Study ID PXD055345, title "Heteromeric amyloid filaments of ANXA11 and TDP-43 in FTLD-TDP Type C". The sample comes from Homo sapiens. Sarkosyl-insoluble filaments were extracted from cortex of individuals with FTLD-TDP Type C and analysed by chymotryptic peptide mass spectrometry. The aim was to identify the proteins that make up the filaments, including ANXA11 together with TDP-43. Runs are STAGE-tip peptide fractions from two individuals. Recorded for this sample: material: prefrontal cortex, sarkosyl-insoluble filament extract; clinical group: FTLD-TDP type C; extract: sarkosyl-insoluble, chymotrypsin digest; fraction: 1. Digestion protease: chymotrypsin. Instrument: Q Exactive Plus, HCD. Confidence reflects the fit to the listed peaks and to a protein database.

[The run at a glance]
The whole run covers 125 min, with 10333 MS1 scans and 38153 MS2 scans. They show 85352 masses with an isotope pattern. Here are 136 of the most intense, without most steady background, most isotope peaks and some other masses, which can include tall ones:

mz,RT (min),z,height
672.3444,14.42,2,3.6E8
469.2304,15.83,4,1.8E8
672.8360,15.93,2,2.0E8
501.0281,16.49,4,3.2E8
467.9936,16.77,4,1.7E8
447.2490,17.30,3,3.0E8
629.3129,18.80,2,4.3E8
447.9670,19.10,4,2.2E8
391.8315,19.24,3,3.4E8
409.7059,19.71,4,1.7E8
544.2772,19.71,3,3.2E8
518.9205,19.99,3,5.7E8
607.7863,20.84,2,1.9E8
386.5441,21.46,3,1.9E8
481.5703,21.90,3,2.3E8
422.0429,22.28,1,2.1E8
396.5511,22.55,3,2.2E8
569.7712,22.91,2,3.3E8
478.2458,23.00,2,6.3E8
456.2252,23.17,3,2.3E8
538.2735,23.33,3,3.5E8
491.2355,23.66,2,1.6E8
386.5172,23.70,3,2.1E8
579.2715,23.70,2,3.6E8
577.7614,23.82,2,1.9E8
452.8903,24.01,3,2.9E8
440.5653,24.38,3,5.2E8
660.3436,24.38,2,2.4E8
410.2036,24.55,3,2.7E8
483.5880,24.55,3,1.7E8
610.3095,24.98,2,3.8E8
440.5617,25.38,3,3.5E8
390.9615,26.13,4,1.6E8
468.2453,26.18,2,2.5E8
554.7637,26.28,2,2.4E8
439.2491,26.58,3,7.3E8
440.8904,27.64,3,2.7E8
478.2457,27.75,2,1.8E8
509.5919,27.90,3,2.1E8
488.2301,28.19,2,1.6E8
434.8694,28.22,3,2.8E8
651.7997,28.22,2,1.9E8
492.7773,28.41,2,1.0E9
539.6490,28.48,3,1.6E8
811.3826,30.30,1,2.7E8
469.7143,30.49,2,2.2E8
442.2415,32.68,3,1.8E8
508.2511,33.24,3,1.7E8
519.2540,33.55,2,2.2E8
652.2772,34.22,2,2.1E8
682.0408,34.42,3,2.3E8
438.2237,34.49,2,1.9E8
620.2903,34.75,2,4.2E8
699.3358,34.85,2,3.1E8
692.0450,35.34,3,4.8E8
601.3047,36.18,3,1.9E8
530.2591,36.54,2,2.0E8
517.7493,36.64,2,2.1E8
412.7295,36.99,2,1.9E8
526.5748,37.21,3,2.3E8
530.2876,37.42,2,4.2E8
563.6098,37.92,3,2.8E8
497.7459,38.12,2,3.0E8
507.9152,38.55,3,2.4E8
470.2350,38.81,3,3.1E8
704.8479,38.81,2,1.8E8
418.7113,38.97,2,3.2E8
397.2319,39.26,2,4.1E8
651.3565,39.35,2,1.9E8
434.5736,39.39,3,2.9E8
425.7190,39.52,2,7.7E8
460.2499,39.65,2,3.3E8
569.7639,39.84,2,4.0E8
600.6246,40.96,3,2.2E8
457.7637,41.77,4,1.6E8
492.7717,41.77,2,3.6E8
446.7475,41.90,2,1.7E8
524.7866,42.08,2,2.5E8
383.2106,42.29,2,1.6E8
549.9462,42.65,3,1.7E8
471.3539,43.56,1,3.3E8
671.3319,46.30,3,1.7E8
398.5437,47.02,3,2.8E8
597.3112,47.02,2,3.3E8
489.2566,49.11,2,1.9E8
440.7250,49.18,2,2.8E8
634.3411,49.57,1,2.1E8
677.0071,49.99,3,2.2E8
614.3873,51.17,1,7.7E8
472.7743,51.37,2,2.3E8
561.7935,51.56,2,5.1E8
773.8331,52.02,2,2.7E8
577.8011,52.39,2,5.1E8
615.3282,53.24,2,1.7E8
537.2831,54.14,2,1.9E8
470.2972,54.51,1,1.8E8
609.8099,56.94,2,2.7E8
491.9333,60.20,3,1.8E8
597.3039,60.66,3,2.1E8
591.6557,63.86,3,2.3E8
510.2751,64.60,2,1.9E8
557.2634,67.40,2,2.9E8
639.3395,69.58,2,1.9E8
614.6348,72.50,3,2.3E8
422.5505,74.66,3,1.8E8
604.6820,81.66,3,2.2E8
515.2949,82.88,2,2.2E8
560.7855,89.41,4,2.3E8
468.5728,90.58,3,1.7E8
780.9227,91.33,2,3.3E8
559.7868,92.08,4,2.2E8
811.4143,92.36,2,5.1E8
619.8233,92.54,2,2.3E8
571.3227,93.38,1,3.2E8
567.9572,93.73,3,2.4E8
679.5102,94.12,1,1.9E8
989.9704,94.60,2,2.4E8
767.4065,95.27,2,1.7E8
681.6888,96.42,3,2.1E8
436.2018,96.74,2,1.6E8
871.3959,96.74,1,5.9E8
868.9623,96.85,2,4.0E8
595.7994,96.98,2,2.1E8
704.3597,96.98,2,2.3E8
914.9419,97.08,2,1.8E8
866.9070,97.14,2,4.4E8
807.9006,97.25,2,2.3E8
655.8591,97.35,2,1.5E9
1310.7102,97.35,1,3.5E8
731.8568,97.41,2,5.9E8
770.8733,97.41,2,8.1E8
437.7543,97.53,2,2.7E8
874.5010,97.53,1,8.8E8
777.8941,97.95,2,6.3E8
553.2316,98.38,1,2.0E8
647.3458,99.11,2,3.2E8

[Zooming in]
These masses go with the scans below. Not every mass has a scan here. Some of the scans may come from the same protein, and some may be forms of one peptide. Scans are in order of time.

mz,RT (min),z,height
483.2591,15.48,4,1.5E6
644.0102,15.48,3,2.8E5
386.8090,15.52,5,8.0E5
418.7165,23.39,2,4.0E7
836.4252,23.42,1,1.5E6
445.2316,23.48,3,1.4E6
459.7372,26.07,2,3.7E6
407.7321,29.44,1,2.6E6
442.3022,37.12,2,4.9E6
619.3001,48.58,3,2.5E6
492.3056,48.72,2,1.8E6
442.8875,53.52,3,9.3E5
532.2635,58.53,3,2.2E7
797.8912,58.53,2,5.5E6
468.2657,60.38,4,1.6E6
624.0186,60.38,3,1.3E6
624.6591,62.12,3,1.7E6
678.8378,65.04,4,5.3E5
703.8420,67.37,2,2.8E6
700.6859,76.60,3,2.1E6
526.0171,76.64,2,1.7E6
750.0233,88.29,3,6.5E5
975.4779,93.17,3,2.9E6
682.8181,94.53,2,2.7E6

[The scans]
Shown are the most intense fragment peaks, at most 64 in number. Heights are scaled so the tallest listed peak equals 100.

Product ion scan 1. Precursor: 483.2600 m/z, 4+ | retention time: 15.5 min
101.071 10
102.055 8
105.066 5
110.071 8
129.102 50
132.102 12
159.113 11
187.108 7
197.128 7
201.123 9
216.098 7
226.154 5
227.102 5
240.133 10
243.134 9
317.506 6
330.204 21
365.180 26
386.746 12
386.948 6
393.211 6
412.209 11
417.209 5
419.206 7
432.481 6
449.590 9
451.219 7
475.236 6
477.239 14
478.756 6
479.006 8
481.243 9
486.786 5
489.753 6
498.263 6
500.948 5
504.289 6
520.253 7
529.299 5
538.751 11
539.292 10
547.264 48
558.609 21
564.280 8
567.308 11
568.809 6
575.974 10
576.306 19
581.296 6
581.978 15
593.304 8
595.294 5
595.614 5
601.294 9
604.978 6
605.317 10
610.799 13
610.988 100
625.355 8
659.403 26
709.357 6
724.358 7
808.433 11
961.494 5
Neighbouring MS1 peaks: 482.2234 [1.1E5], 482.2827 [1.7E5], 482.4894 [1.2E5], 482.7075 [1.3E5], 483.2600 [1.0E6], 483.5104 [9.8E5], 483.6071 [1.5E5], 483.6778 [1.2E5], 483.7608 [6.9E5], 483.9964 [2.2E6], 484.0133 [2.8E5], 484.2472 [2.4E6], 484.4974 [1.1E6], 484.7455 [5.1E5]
Possible sequences:
1. VSQDEKRDAELPKKRM [highly likely, 90%]
Protein: Bifunctional polynucleotide phosphatase/kinase (PNKP, Q96T60)
Labelled peaks: y15^3 = 610.988, y5 = 659.403, y5^2 = 330.204, y14^3 = 581.978, y6^2 = 386.746, y13^2 = 808.433, a2 = 159.113, Imm-Q = 101.071, y13^3 = 539.292, p-NH3^4 = 479.006, Imm-E = 102.055, b2 = 187.108, p-H2O^4 = 478.756, y12^3 = 500.948, y8^2 = 486.786

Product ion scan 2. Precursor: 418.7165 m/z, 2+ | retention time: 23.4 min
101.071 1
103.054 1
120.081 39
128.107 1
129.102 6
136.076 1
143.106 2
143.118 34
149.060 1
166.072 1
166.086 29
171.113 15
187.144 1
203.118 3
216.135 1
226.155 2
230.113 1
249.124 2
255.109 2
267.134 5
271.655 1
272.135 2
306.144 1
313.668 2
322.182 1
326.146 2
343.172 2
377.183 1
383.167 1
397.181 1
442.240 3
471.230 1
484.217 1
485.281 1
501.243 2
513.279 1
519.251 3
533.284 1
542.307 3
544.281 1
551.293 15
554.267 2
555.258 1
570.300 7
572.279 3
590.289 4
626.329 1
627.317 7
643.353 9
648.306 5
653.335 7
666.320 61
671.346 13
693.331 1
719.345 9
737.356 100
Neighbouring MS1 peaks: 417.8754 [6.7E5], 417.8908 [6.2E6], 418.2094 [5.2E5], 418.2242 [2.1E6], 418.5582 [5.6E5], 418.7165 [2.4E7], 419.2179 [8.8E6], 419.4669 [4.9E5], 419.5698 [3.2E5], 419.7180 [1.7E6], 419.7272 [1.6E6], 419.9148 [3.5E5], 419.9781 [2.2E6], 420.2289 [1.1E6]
Possible sequences:
1. VADRAGTF [almost certain, 99%]
Protein: Isocitrate dehydrogenase [NADP], mitochondrial (IDH2, P48735)
Labelled peaks: y7 = 737.356, y6 = 666.320, Imm-F = 120.081, a2 = 143.118, y1 = 166.086, b2 = 171.113, y5 = 551.293, b7 = 671.346, y7-H2O = 719.345, a7 = 643.353, b6 = 570.300, b7-H2O = 653.335, y6-H2O = 648.306, y2 = 267.134, b4 = 442.240, a6 = 542.307, internal ADR = 343.172, internal DR = 272.135, y2-H2O = 249.124, y4-H2O = 377.183, b5 = 513.279, y5-H2O = 533.284, a5 = 485.281, internal AGT = 230.113, y3-H2O = 306.144

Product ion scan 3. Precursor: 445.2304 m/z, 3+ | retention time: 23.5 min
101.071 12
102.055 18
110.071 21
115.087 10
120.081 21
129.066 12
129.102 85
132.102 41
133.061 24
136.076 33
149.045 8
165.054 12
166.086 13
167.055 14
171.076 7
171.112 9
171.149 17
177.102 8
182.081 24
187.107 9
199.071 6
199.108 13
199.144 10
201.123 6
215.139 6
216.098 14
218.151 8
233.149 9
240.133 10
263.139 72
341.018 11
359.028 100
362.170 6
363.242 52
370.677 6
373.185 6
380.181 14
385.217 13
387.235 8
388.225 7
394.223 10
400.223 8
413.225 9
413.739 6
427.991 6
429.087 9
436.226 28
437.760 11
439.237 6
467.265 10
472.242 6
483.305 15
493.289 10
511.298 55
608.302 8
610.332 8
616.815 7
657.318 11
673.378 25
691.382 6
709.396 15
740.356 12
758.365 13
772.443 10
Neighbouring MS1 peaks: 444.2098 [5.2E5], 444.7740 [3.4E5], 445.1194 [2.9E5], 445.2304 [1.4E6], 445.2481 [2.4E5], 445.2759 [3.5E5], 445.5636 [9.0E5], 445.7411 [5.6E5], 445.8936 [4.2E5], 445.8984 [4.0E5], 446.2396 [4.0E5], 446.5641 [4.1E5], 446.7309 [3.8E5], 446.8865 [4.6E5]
Possible sequences:
1. TNEDVKQKQPF [almost certain, 99%]
Protein: CDKN2A-interacting protein (CDKN2AIP, Q9NXV6)
Labelled peaks: y2 = 263.139, Imm-F = 120.081, Imm-E = 102.055, b2 = 216.098, y1 = 166.086, Imm-Q = 101.071, y7^2 = 437.760, y10-NH3^2 = 608.302, y6^2 = 388.225, y10^2 = 616.815, b2-NH3 = 199.071, b8^2 = 472.242, y3-H2O = 373.185

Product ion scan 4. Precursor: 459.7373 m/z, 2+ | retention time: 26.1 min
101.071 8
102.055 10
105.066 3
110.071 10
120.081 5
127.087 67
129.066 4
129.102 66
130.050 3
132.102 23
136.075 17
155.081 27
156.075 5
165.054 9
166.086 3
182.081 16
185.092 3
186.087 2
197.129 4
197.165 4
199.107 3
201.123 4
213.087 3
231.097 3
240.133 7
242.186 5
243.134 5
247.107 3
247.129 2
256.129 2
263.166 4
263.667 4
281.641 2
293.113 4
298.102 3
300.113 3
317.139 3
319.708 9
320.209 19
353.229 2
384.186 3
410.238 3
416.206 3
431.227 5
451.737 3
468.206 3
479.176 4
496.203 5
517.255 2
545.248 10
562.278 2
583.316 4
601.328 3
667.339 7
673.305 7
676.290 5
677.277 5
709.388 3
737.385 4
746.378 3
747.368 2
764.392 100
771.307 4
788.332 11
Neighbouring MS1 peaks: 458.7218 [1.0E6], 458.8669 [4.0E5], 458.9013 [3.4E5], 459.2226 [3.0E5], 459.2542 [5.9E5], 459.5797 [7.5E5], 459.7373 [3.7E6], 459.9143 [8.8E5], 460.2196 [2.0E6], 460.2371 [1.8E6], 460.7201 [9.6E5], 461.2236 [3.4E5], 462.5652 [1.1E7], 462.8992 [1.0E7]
Possible sequences:
1. GPPVRTEY [almost certain, 99%]
Protein: Serine/arginine-rich splicing factor 6 (SRSF6, Q13247)
Labelled peaks: y6 = 764.392, a2 = 127.087, b2 = 155.081, Imm-Y = 136.075, y1 = 182.081, Imm-E = 102.055, y5 = 667.339, y7^2 = 431.227, y2-H2O = 293.113, internal PVRTE = 583.316, internal PV = 197.129, y6-H2O = 746.378, internal TE-H2O = 213.087, internal TE = 231.097, y6-NH3 = 747.368, internal PVR = 353.229

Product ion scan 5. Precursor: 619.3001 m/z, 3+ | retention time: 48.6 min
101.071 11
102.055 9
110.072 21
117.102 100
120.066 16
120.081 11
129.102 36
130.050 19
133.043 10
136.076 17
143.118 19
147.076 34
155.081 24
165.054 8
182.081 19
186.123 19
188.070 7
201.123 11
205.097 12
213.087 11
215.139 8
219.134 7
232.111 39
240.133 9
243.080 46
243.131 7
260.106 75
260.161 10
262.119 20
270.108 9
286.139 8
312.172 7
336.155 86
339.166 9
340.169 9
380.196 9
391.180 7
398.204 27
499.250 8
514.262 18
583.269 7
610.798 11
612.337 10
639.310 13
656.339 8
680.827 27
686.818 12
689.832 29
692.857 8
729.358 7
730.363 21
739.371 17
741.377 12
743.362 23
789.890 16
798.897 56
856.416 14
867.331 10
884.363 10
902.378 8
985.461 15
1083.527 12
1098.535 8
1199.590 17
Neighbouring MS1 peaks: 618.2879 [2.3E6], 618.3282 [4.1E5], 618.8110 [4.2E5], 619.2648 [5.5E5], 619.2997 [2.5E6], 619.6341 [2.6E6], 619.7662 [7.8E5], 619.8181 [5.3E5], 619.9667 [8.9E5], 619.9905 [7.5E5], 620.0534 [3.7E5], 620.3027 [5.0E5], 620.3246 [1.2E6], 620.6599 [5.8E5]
Possible sequences:
1. VC[+57.0215]PDGKTIEAEAAHGTVT [almost certain, 99%]
Protein: Isocitrate dehydrogenase [NADP], mitochondrial (IDH2, P48735)
Labelled peaks: b2 = 260.106, y16^2 = 798.897, a2 = 232.111, internal PDGK = 398.204, Imm-H = 110.072, y5 = 514.262, y12 = 1199.590, y1 = 120.066, y16-H2O^2 = 789.890, y10 = 985.461, y9 = 856.416, y2-H2O = 201.123, internal PDGKTI = 612.337, Imm-C(cam) = 133.043, internal PDG = 270.108, y1-H2O = 102.055, y11 = 1098.535, internal PDGKT = 499.250, y7 = 656.339, y14^2 = 692.857, y2 = 219.134

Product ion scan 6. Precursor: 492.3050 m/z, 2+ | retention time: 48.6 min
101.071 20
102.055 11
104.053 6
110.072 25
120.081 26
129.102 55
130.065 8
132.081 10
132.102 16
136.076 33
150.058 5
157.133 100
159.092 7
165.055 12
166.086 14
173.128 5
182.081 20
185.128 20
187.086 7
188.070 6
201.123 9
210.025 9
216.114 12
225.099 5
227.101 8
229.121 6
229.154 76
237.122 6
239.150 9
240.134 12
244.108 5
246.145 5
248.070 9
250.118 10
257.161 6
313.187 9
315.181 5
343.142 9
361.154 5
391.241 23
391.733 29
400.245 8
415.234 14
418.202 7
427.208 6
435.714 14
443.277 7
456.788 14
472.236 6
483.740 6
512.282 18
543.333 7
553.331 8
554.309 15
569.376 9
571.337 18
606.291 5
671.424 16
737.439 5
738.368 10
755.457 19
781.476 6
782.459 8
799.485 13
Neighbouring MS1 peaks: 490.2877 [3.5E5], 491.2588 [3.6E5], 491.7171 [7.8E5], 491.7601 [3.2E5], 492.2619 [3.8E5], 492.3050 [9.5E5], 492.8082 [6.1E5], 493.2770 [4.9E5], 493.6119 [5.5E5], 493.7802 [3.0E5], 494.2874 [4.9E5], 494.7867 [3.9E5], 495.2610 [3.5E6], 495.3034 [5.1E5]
Possible sequences:
1. AIQKKWPL [almost certain, 99%]
Protein: Isocitrate dehydrogenase [NADP], mitochondrial (IDH2, P48735)
Labelled peaks: a2 = 157.133, y2 = 229.154, y6-NH3^2 = 391.733, b2 = 185.128, Imm-Q = 101.071, b6 = 755.457, internal QKKW = 571.337, y1 = 132.102, y5 = 671.424, y7^2 = 456.788, y3 = 415.234, y6 = 799.485, b3 = 313.187, b5 = 569.376, y6^2 = 400.245, y6-NH3 = 782.459, Imm-W = 159.092, y4 = 543.333, internal KKW = 443.277, internal QK = 257.161, b6-H2O = 737.439, internal KW = 315.181

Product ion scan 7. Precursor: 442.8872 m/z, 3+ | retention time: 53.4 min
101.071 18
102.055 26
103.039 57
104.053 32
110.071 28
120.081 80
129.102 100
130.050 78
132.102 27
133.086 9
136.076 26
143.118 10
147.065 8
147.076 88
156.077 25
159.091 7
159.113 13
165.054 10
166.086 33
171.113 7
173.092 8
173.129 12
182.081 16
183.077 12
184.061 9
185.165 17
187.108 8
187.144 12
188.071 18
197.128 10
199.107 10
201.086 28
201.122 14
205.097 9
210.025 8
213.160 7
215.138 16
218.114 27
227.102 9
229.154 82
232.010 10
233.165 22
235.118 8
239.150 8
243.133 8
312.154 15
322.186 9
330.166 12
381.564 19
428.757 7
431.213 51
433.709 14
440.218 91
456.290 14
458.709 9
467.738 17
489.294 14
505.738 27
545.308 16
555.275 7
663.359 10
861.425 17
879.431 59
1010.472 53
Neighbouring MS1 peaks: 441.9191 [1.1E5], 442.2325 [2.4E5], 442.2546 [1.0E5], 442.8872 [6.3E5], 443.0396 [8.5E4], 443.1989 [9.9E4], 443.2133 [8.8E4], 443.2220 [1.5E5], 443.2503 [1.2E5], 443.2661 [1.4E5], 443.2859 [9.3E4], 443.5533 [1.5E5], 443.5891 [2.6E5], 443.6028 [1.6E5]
Possible sequences:
1. EHRLIDDMVAQ [highly likely, 85%]
2. another sequence or form [less likely, 15%]
Protein: Isocitrate dehydrogenase [NADP], mitochondrial (IDH2, P48735) (or a close relative)
Labelled peaks: b7^2 = 440.218, y1 = 147.076, y1-NH3 = 130.050, b7 = 879.431, b8 = 1010.472, b7-H2O^2 = 431.213, Imm-M = 104.053, y2-NH3 = 201.086, Imm-H = 110.071, b8^2 = 505.738, y2 = 218.114, a1 = 102.055, Imm-Q = 101.071, b7-H2O = 861.425, b9^2 = 555.275

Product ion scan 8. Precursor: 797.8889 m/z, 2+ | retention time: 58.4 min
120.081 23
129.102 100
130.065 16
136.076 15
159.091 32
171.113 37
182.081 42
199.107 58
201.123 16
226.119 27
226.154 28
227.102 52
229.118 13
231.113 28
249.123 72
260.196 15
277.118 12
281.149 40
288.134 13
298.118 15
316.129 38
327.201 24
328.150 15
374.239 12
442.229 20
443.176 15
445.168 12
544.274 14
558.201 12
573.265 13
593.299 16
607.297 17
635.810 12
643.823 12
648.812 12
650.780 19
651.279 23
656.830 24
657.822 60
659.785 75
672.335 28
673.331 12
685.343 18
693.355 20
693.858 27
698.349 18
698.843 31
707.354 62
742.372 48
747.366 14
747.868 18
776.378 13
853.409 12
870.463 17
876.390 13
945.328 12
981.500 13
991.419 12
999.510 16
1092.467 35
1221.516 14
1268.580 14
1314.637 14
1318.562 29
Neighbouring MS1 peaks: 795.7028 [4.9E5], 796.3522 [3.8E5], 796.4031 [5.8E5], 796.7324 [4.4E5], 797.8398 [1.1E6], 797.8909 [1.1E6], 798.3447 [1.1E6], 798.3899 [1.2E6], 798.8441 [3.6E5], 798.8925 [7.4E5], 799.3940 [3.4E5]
Possible sequences:
1. TPKDGSGVKEWEVY [almost certain, 99%]
Protein: Isocitrate dehydrogenase [NADP], mitochondrial (IDH2, P48735)
Labelled peaks: b13^2 = 707.354, b12^2 = 657.822, b2 = 199.107, b8 = 742.372, y1 = 182.081, y2 = 281.149, a2 = 171.113, Imm-W = 159.091, y12^2 = 698.843, b3 = 327.201, b4 = 442.229, b13-H2O^2 = 698.349, y13^2 isotope = 747.868, b9 = 870.463, b11^2 = 593.299, b10 = 999.510, Imm-Y = 136.076, y11 = 1268.580, y13^2 = 747.366, b12 = 1314.637, b10-H2O = 981.500, internal KEWE = 573.265, b12-H2O^2 = 648.812, internal EWE = 445.168, y6 = 853.409
Apparently also in the isolation window: EFPETDDEEENKL [z=2] - y2 = 260.196, b2 = 277.118, y3 = 374.239, y7 = 876.390, y8 = 991.419, y9 = 1092.467, y10 = 1221.516, y11 = 1318.562

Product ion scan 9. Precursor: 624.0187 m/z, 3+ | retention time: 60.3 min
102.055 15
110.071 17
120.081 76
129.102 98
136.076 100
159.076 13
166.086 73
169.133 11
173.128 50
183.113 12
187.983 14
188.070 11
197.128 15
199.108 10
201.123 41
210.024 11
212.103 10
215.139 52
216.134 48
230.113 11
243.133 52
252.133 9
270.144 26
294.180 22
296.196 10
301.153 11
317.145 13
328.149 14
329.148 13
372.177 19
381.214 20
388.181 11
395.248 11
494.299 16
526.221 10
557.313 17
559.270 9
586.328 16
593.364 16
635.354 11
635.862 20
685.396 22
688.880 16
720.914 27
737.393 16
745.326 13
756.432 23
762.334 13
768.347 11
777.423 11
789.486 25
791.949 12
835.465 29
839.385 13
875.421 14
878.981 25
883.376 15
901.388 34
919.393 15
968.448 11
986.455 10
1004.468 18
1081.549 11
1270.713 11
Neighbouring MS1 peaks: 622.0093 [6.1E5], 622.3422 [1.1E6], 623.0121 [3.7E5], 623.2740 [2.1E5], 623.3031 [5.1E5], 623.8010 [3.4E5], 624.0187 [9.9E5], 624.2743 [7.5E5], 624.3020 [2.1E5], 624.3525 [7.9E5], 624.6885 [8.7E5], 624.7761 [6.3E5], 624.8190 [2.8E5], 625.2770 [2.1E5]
Possible sequences:
1. LSSAAAVSKEHPVVISKF [almost certain, 99%]
Protein: Multifunctional protein CAD (CAD, P27708)
Labelled peaks: Imm-F = 120.081, y1 = 166.086, a2 = 173.128, internal SK = 216.134, b2 = 201.123, y16^2 = 835.465, y13^2 = 720.914, b3-H2O = 270.144, y17^2 = 878.981, y7 = 789.486, y14^2 = 756.432, y12^2 = 685.396, y2 = 294.180, y11^2 = 635.862, y3 = 381.214, Imm-H = 110.071, y16^3 = 557.313, b14^2 = 688.880, y5 = 593.364, y4 = 494.299, y17^3 = 586.328, internal PV = 197.128, Imm-E = 102.055, internal SSAA = 317.145, internal SA = 159.076, b2-H2O = 183.113, y15^2 = 791.949, internal PV-CO = 169.133, y7^2 = 395.248, y11 = 1270.713, internal SAA = 230.113, internal SAAA = 301.153, internal PVV = 296.196, internal SAA-H2O = 212.103

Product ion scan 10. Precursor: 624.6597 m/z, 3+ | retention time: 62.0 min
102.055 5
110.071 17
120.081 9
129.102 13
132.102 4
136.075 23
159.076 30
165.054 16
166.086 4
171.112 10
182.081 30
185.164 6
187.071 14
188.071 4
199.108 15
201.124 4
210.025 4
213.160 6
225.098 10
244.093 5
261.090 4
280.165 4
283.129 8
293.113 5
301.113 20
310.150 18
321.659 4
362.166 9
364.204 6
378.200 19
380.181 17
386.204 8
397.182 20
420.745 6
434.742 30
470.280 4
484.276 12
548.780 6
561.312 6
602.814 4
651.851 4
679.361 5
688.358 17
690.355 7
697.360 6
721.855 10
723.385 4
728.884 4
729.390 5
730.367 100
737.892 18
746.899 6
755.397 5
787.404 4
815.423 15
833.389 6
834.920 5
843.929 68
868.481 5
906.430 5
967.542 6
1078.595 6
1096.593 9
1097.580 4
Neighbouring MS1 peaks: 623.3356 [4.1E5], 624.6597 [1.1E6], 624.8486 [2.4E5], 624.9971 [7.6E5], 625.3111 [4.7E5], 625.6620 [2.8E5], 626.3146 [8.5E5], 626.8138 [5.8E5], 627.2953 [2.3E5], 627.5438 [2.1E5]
Possible sequences:
1. TAHSPTPVAPHPVTVPTY [highly likely, 90%]
Protein: Myelin-associated neurite-outgrowth inhibitor (FAM168B, A1KXE4)
Labelled peaks: y1 = 182.081, Imm-Y = 136.075, b4 = 397.182, b15-H2O^2 = 737.892, b3 = 310.150, y3 = 380.181, b14-H2O^2 = 688.358, Imm-H = 110.071, y3-H2O = 362.166, y2 = 283.129, b15^2 = 746.899, b14^2 = 697.360, b11^2 = 548.780, y14-H2O^2 = 729.390, y6 = 679.361
Apparently also in the isolation window: DAGGIPRTAQSEETRVW [z=3] - b2 = 187.071, b3 = 244.093, b4 = 301.113, y4 = 561.312, y5 = 690.355, y7 = 906.430

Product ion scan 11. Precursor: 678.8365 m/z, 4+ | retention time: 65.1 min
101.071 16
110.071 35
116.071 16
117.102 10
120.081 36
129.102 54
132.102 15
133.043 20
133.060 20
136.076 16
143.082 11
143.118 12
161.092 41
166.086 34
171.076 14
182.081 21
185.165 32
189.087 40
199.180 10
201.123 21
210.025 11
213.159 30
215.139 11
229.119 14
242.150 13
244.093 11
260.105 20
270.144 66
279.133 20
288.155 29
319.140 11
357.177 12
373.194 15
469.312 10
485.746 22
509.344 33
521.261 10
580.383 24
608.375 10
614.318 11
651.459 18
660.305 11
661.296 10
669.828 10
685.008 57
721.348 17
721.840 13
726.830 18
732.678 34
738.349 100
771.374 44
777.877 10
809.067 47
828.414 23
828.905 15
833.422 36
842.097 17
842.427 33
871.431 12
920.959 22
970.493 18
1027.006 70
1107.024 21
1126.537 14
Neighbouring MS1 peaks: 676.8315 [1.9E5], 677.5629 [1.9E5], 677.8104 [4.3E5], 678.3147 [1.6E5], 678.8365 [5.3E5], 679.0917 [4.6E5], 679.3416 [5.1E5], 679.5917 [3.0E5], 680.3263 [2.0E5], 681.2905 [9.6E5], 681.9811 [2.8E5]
Possible sequences:
1. TSVLVC[+57.0215]PDGKTIEAEAAHGTVTRHY [almost certain, 99%]
Protein: Isocitrate dehydrogenase [NADP], mitochondrial (IDH2, P48735)
Labelled peaks: y20^3 = 738.349, y19^2 = 1027.006, b3-H2O = 270.144, y19^3 = 685.008, y22^3 = 809.067, y21^3 = 771.374, a2 = 161.092, b2 = 189.087, y7 = 833.422, Imm-H = 110.071, y23^3 isotope = 842.427, internal VL-CO = 185.165, internal VL = 213.159, b3 = 288.155, y15^2 = 828.414, y17^2 = 920.959, y8^2 = 485.746, internal TV = 201.123, y1 = 182.081, y20^2 = 1107.024, Imm-C(cam) = 133.043, internal VC[+57.0215] = 260.105, y8 = 970.493, y13^2 = 721.348, y23^3 = 842.097, Imm-Y = 136.076, b2-H2O = 171.076, internal AA = 143.082, internal TI = 215.139, y2 = 319.140, y17^3 = 614.318, y9^2 = 521.261, y14^2 = 777.877

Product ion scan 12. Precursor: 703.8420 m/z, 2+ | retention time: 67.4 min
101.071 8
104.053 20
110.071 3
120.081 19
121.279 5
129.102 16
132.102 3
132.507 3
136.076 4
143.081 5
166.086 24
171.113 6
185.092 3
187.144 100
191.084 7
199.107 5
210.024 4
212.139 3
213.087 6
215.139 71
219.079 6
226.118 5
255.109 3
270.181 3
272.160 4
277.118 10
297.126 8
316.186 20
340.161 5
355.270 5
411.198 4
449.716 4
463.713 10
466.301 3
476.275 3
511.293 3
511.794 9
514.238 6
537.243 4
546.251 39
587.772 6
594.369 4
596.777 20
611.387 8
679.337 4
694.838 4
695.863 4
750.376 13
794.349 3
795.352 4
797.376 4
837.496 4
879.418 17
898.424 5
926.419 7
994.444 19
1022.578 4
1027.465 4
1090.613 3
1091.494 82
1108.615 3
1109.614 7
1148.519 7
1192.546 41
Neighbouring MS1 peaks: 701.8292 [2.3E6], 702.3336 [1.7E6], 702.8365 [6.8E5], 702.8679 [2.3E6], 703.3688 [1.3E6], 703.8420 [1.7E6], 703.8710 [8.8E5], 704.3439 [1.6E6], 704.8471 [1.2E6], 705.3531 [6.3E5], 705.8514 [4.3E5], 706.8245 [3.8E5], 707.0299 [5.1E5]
Possible sequences:
1. TITPDEARVEEF [almost certain, 99%]
Protein: Isocitrate dehydrogenase [NADP], mitochondrial (IDH2, P48735)
Labelled peaks: a2 = 187.144, y9 = 1091.494, b2 = 215.139, y10 = 1192.546, y9^2 = 546.251, y1 = 166.086, y10^2 = 596.777, b3 = 316.186, Imm-F = 120.081, y8 = 994.444, y7 = 879.418, y6 = 750.376, y2-H2O = 277.118, y10-H2O^2 = 587.772, internal PD = 213.087, internal TP-CO = 171.113, internal TP = 199.107, p-H2O^2 = 694.838, y9-H2O^2 = 537.243, y5 = 679.337, internal PD-CO = 185.092

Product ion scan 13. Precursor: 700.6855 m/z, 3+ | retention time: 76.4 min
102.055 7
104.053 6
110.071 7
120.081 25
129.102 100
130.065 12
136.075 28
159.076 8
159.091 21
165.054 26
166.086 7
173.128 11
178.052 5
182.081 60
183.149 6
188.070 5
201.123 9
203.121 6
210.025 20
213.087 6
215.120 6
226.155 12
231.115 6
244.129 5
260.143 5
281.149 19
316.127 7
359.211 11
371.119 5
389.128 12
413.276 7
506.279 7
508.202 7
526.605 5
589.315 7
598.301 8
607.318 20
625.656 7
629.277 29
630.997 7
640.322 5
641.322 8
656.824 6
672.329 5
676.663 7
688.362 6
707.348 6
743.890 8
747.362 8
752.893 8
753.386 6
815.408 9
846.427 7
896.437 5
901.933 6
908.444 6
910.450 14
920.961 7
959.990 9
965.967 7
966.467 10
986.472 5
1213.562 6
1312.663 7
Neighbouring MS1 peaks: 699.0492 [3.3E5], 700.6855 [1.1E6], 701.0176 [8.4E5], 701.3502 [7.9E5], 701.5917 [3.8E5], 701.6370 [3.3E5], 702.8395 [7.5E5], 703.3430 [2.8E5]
Against scan 8, the neutral mass is about 505.27 Da heavier. Recurring here: scan 8's y1, y2 and y13^2. Moved by the same mass, divided by the ion's charge: scan 8's b12^2 to 910.450 (b16^2 here), b13^2 to 959.990 (b17^2 here).
Possible sequences:
1. KMVFTPKDGSGVKEWEVY [almost certain, 99%]
Protein: Isocitrate dehydrogenase [NADP], mitochondrial (IDH2, P48735)
Labelled peaks: y1 = 182.081, Imm-Y = 136.075, Imm-F = 120.081, Imm-W = 159.091, b5 = 607.318, y2 = 281.149, b16^2 = 910.450, b3 = 359.211, b17^2 = 959.990, b14-H2O^2 = 743.890, b14^2 = 752.893, y13^2 = 747.362, b4 = 506.279, b5-H2O = 589.315, Imm-E = 102.055, y16^2 = 920.961, Imm-M = 104.053, b16-NH3^2 = 901.933, b13^2 = 688.362, y17^2 = 986.472, internal SGV = 244.129, b2 = 260.143

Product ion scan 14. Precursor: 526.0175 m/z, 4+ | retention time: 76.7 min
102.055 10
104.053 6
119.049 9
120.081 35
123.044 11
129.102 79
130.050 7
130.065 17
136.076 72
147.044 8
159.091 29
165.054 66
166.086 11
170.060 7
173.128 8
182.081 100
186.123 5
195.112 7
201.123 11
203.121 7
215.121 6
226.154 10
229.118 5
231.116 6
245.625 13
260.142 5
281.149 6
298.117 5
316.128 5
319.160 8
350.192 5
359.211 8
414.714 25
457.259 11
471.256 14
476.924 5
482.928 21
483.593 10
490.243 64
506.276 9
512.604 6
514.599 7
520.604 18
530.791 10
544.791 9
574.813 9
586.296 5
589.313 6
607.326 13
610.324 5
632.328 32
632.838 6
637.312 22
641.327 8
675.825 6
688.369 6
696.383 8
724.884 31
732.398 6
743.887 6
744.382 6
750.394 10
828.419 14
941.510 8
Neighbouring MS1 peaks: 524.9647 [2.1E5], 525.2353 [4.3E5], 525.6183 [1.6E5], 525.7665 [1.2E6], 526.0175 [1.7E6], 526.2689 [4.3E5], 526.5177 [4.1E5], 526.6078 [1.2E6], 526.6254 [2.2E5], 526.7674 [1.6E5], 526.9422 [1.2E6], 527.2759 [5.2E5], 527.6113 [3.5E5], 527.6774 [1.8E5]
Possible sequences:
1. KMVFTPKDGSGVKEWEVY as its M+1 isotope [highly likely, 90%]
Protein: Isocitrate dehydrogenase [NADP], mitochondrial (IDH2, P48735)
Labelled peaks: y1 = 182.081, Imm-Y = 136.076, Imm-F = 120.081, Imm-W = 159.091, b5 = 607.326, Imm-E = 102.055, b4 = 506.276, b3 = 359.211, Imm-M = 104.053, b14-NH3^2 = 744.382, y2 = 281.149, b5-H2O = 589.313, b13^2 = 688.369, b14-H2O^2 = 743.887, b2 = 260.142

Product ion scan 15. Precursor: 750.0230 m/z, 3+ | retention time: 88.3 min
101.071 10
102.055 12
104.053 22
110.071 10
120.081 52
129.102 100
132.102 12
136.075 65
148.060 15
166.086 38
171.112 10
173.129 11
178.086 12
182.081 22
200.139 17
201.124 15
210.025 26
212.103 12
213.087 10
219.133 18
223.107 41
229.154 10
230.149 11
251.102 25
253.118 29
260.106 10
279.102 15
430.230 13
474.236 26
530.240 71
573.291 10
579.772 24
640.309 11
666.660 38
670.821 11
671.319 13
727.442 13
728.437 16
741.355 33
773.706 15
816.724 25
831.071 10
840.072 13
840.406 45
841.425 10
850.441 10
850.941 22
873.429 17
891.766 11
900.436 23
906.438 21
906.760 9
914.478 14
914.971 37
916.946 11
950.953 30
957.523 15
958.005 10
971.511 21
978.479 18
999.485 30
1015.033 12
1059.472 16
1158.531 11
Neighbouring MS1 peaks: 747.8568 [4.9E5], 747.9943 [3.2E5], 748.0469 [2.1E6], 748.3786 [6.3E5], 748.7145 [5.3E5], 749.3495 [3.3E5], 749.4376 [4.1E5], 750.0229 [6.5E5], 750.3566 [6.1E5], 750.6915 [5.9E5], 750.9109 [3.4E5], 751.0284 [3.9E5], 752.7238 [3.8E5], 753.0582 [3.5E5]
Possible sequences:
1. YSPPERTESFDVVTKC[+57.0215]VSF [highly likely, 90%]
Protein: Claudin domain-containing protein 1 (CLDND1, Q9NY35)
Labelled peaks: Imm-Y = 136.075, Imm-F = 120.081, a2 = 223.107, y1 = 166.086, y17^3 = 666.660, y6 = 741.355, y16^2 = 950.953, y17^2 = 999.485, y2 = 253.118, b2 = 251.102, Imm-E = 102.055, y5 = 640.309

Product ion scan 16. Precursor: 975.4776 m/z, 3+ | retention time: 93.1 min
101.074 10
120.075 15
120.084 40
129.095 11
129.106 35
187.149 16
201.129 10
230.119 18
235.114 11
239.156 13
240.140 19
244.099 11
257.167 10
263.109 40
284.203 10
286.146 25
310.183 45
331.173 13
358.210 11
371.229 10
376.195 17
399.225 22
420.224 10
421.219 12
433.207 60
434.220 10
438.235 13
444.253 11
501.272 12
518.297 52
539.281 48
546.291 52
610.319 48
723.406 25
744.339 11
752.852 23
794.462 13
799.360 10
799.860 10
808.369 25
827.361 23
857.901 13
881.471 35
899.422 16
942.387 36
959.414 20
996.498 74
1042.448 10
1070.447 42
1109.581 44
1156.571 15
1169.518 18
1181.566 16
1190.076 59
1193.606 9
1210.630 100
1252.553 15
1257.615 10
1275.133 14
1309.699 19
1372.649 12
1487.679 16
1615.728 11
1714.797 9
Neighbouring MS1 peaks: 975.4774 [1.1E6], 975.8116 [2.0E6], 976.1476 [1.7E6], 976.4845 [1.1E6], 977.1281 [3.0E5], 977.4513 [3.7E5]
Possible sequences:
1. FDLGLPNRDQTDDQVTIDSALATQKY [almost certain, 99%]
Protein: Isocitrate dehydrogenase [NADP], mitochondrial (IDH2, P48735)
Labelled peaks: y11 = 1210.630, y9 = 996.498, b4 = 433.207, y21^2 = 1190.076, a5 = 518.297, b5 = 546.291, y4 = 539.281, y5 = 610.319, y10 = 1109.581, y8 = 881.471, y6 = 723.406, b14^2 = 808.369, internal DLGL = 399.225, y12 = 1309.699, b13 = 1487.679, y21-NH3^2 = 1181.566, b16-H2O^2 = 899.422, b10 = 1156.571, y23^2 = 1275.133, y3 = 438.235, b15^2 = 857.901, b12 = 1372.649, b14 = 1615.728, b13^2 = 744.339, internal TQK = 358.210, b14-NH3^2 = 799.860, y3-H2O = 420.224, b14-H2O^2 = 799.360, b11 = 1257.615, y11-NH3 = 1193.606, b15 = 1714.797

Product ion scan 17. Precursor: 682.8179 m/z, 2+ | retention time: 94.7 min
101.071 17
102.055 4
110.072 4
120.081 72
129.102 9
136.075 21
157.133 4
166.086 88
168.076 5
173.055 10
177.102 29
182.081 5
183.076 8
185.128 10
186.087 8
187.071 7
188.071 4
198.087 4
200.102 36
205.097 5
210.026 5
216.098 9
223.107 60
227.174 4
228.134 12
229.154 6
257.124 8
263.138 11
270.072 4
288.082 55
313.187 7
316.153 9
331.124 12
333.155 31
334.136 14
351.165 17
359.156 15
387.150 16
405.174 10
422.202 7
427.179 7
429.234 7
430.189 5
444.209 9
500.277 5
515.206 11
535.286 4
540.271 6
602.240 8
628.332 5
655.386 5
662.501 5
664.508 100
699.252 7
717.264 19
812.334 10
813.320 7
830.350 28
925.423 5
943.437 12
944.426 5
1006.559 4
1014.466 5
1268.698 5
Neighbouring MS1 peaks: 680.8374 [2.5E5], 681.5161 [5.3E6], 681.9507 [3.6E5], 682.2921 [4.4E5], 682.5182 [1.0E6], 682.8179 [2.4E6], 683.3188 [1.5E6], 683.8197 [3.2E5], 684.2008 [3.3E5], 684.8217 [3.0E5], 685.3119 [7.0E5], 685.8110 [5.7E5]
Possible sequences:
1. DGDVQSDILAQGF [almost certain, 99%]
Protein: Isocitrate dehydrogenase [NADP], mitochondrial (IDH2, P48735)
Labelled peaks: y1 = 166.086, Imm-F = 120.081, y2 = 223.107, b3 = 288.082, internal AQ = 200.102, y3-H2O = 333.155, b8 = 830.350, b7 = 717.264, Imm-Q = 101.071, y3 = 351.165, b4 = 387.150, a4 = 359.156, y3-NH3 = 334.136, internal VQ = 228.134, b9 = 943.437, internal QSD = 331.124, b5 = 515.206, y4-NH3 = 405.174, b8-H2O = 812.334, b2 = 173.055, internal LA = 185.128, internal QSDI = 444.209, internal QS = 216.098, internal AQG = 257.124, b6 = 602.240, internal QG = 186.087, y4 = 422.202, internal LAQ = 313.187, internal SDIL = 429.234, b7-H2O = 699.252, b8-NH3 = 813.320, b10 = 1014.466, internal DVQS = 430.189, b9-H2O = 925.423, y2-H2O = 205.097, internal IL = 227.174, internal QS-H2O = 198.087, b3-H2O = 270.072, y5 = 535.286, internal LA-CO = 157.133

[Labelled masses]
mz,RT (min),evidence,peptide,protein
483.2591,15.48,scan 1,VSQDEKRDAELPKKRM,PNKP
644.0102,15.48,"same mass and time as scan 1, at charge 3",VSQDEKRDAELPKKRM,PNKP
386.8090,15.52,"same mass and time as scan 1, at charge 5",VSQDEKRDAELPKKRM,PNKP
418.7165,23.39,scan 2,VADRAGTF,IDH2
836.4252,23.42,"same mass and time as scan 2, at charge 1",VADRAGTF,IDH2
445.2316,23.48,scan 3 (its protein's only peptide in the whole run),TNEDVKQKQPF,CDKN2AIP (rests on one peptide)
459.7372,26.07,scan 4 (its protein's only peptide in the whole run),GPPVRTEY,SRSF6 (rests on one peptide)
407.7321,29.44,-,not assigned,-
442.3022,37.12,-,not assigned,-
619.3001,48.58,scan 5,VC[+57.0215]PDGKTIEAEAAHGTVT,IDH2
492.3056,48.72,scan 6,AIQKKWPL,IDH2
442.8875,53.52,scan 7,EHRLIDDMVAQ,IDH2 (or a close relative)
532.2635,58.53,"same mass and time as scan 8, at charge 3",TPKDGSGVKEWEVY,IDH2
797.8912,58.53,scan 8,TPKDGSGVKEWEVY,IDH2
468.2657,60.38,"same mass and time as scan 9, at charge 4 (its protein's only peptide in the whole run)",LSSAAAVSKEHPVVISKF,CAD (rests on one peptide)
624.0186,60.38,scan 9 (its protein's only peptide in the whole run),LSSAAAVSKEHPVVISKF,CAD (rests on one peptide)
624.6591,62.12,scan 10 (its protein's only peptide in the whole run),TAHSPTPVAPHPVTVPTY,FAM168B (rests on one peptide)
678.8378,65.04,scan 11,TSVLVC[+57.0215]PDGKTIEAEAAHGTVTRHY,IDH2
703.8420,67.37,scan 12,TITPDEARVEEF,IDH2
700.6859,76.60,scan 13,KMVFTPKDGSGVKEWEVY,IDH2
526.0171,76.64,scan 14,KMVFTPKDGSGVKEWEVY as its M+1 isotope,IDH2
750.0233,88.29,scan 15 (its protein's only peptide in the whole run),YSPPERTESFDVVTKC[+57.0215]VSF,CLDND1 (rests on one peptide)
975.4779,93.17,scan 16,FDLGLPNRDQTDDQVTIDSALATQKY,IDH2
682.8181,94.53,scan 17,DGDVQSDILAQGF,IDH2

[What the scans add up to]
- Scans 2, 5, 6, 7, 8, 11, 12, 13, 14, 16 and 17: 10 peptides of Isocitrate dehydrogenase [NADP], mitochondrial (IDH2, P48735). These scans cover residues 82-107, 115-126, 185-210, 239-246, 286-296, 312-324 and 331-355 of its 452 residues. 1 of the peptides could also come from a close relative.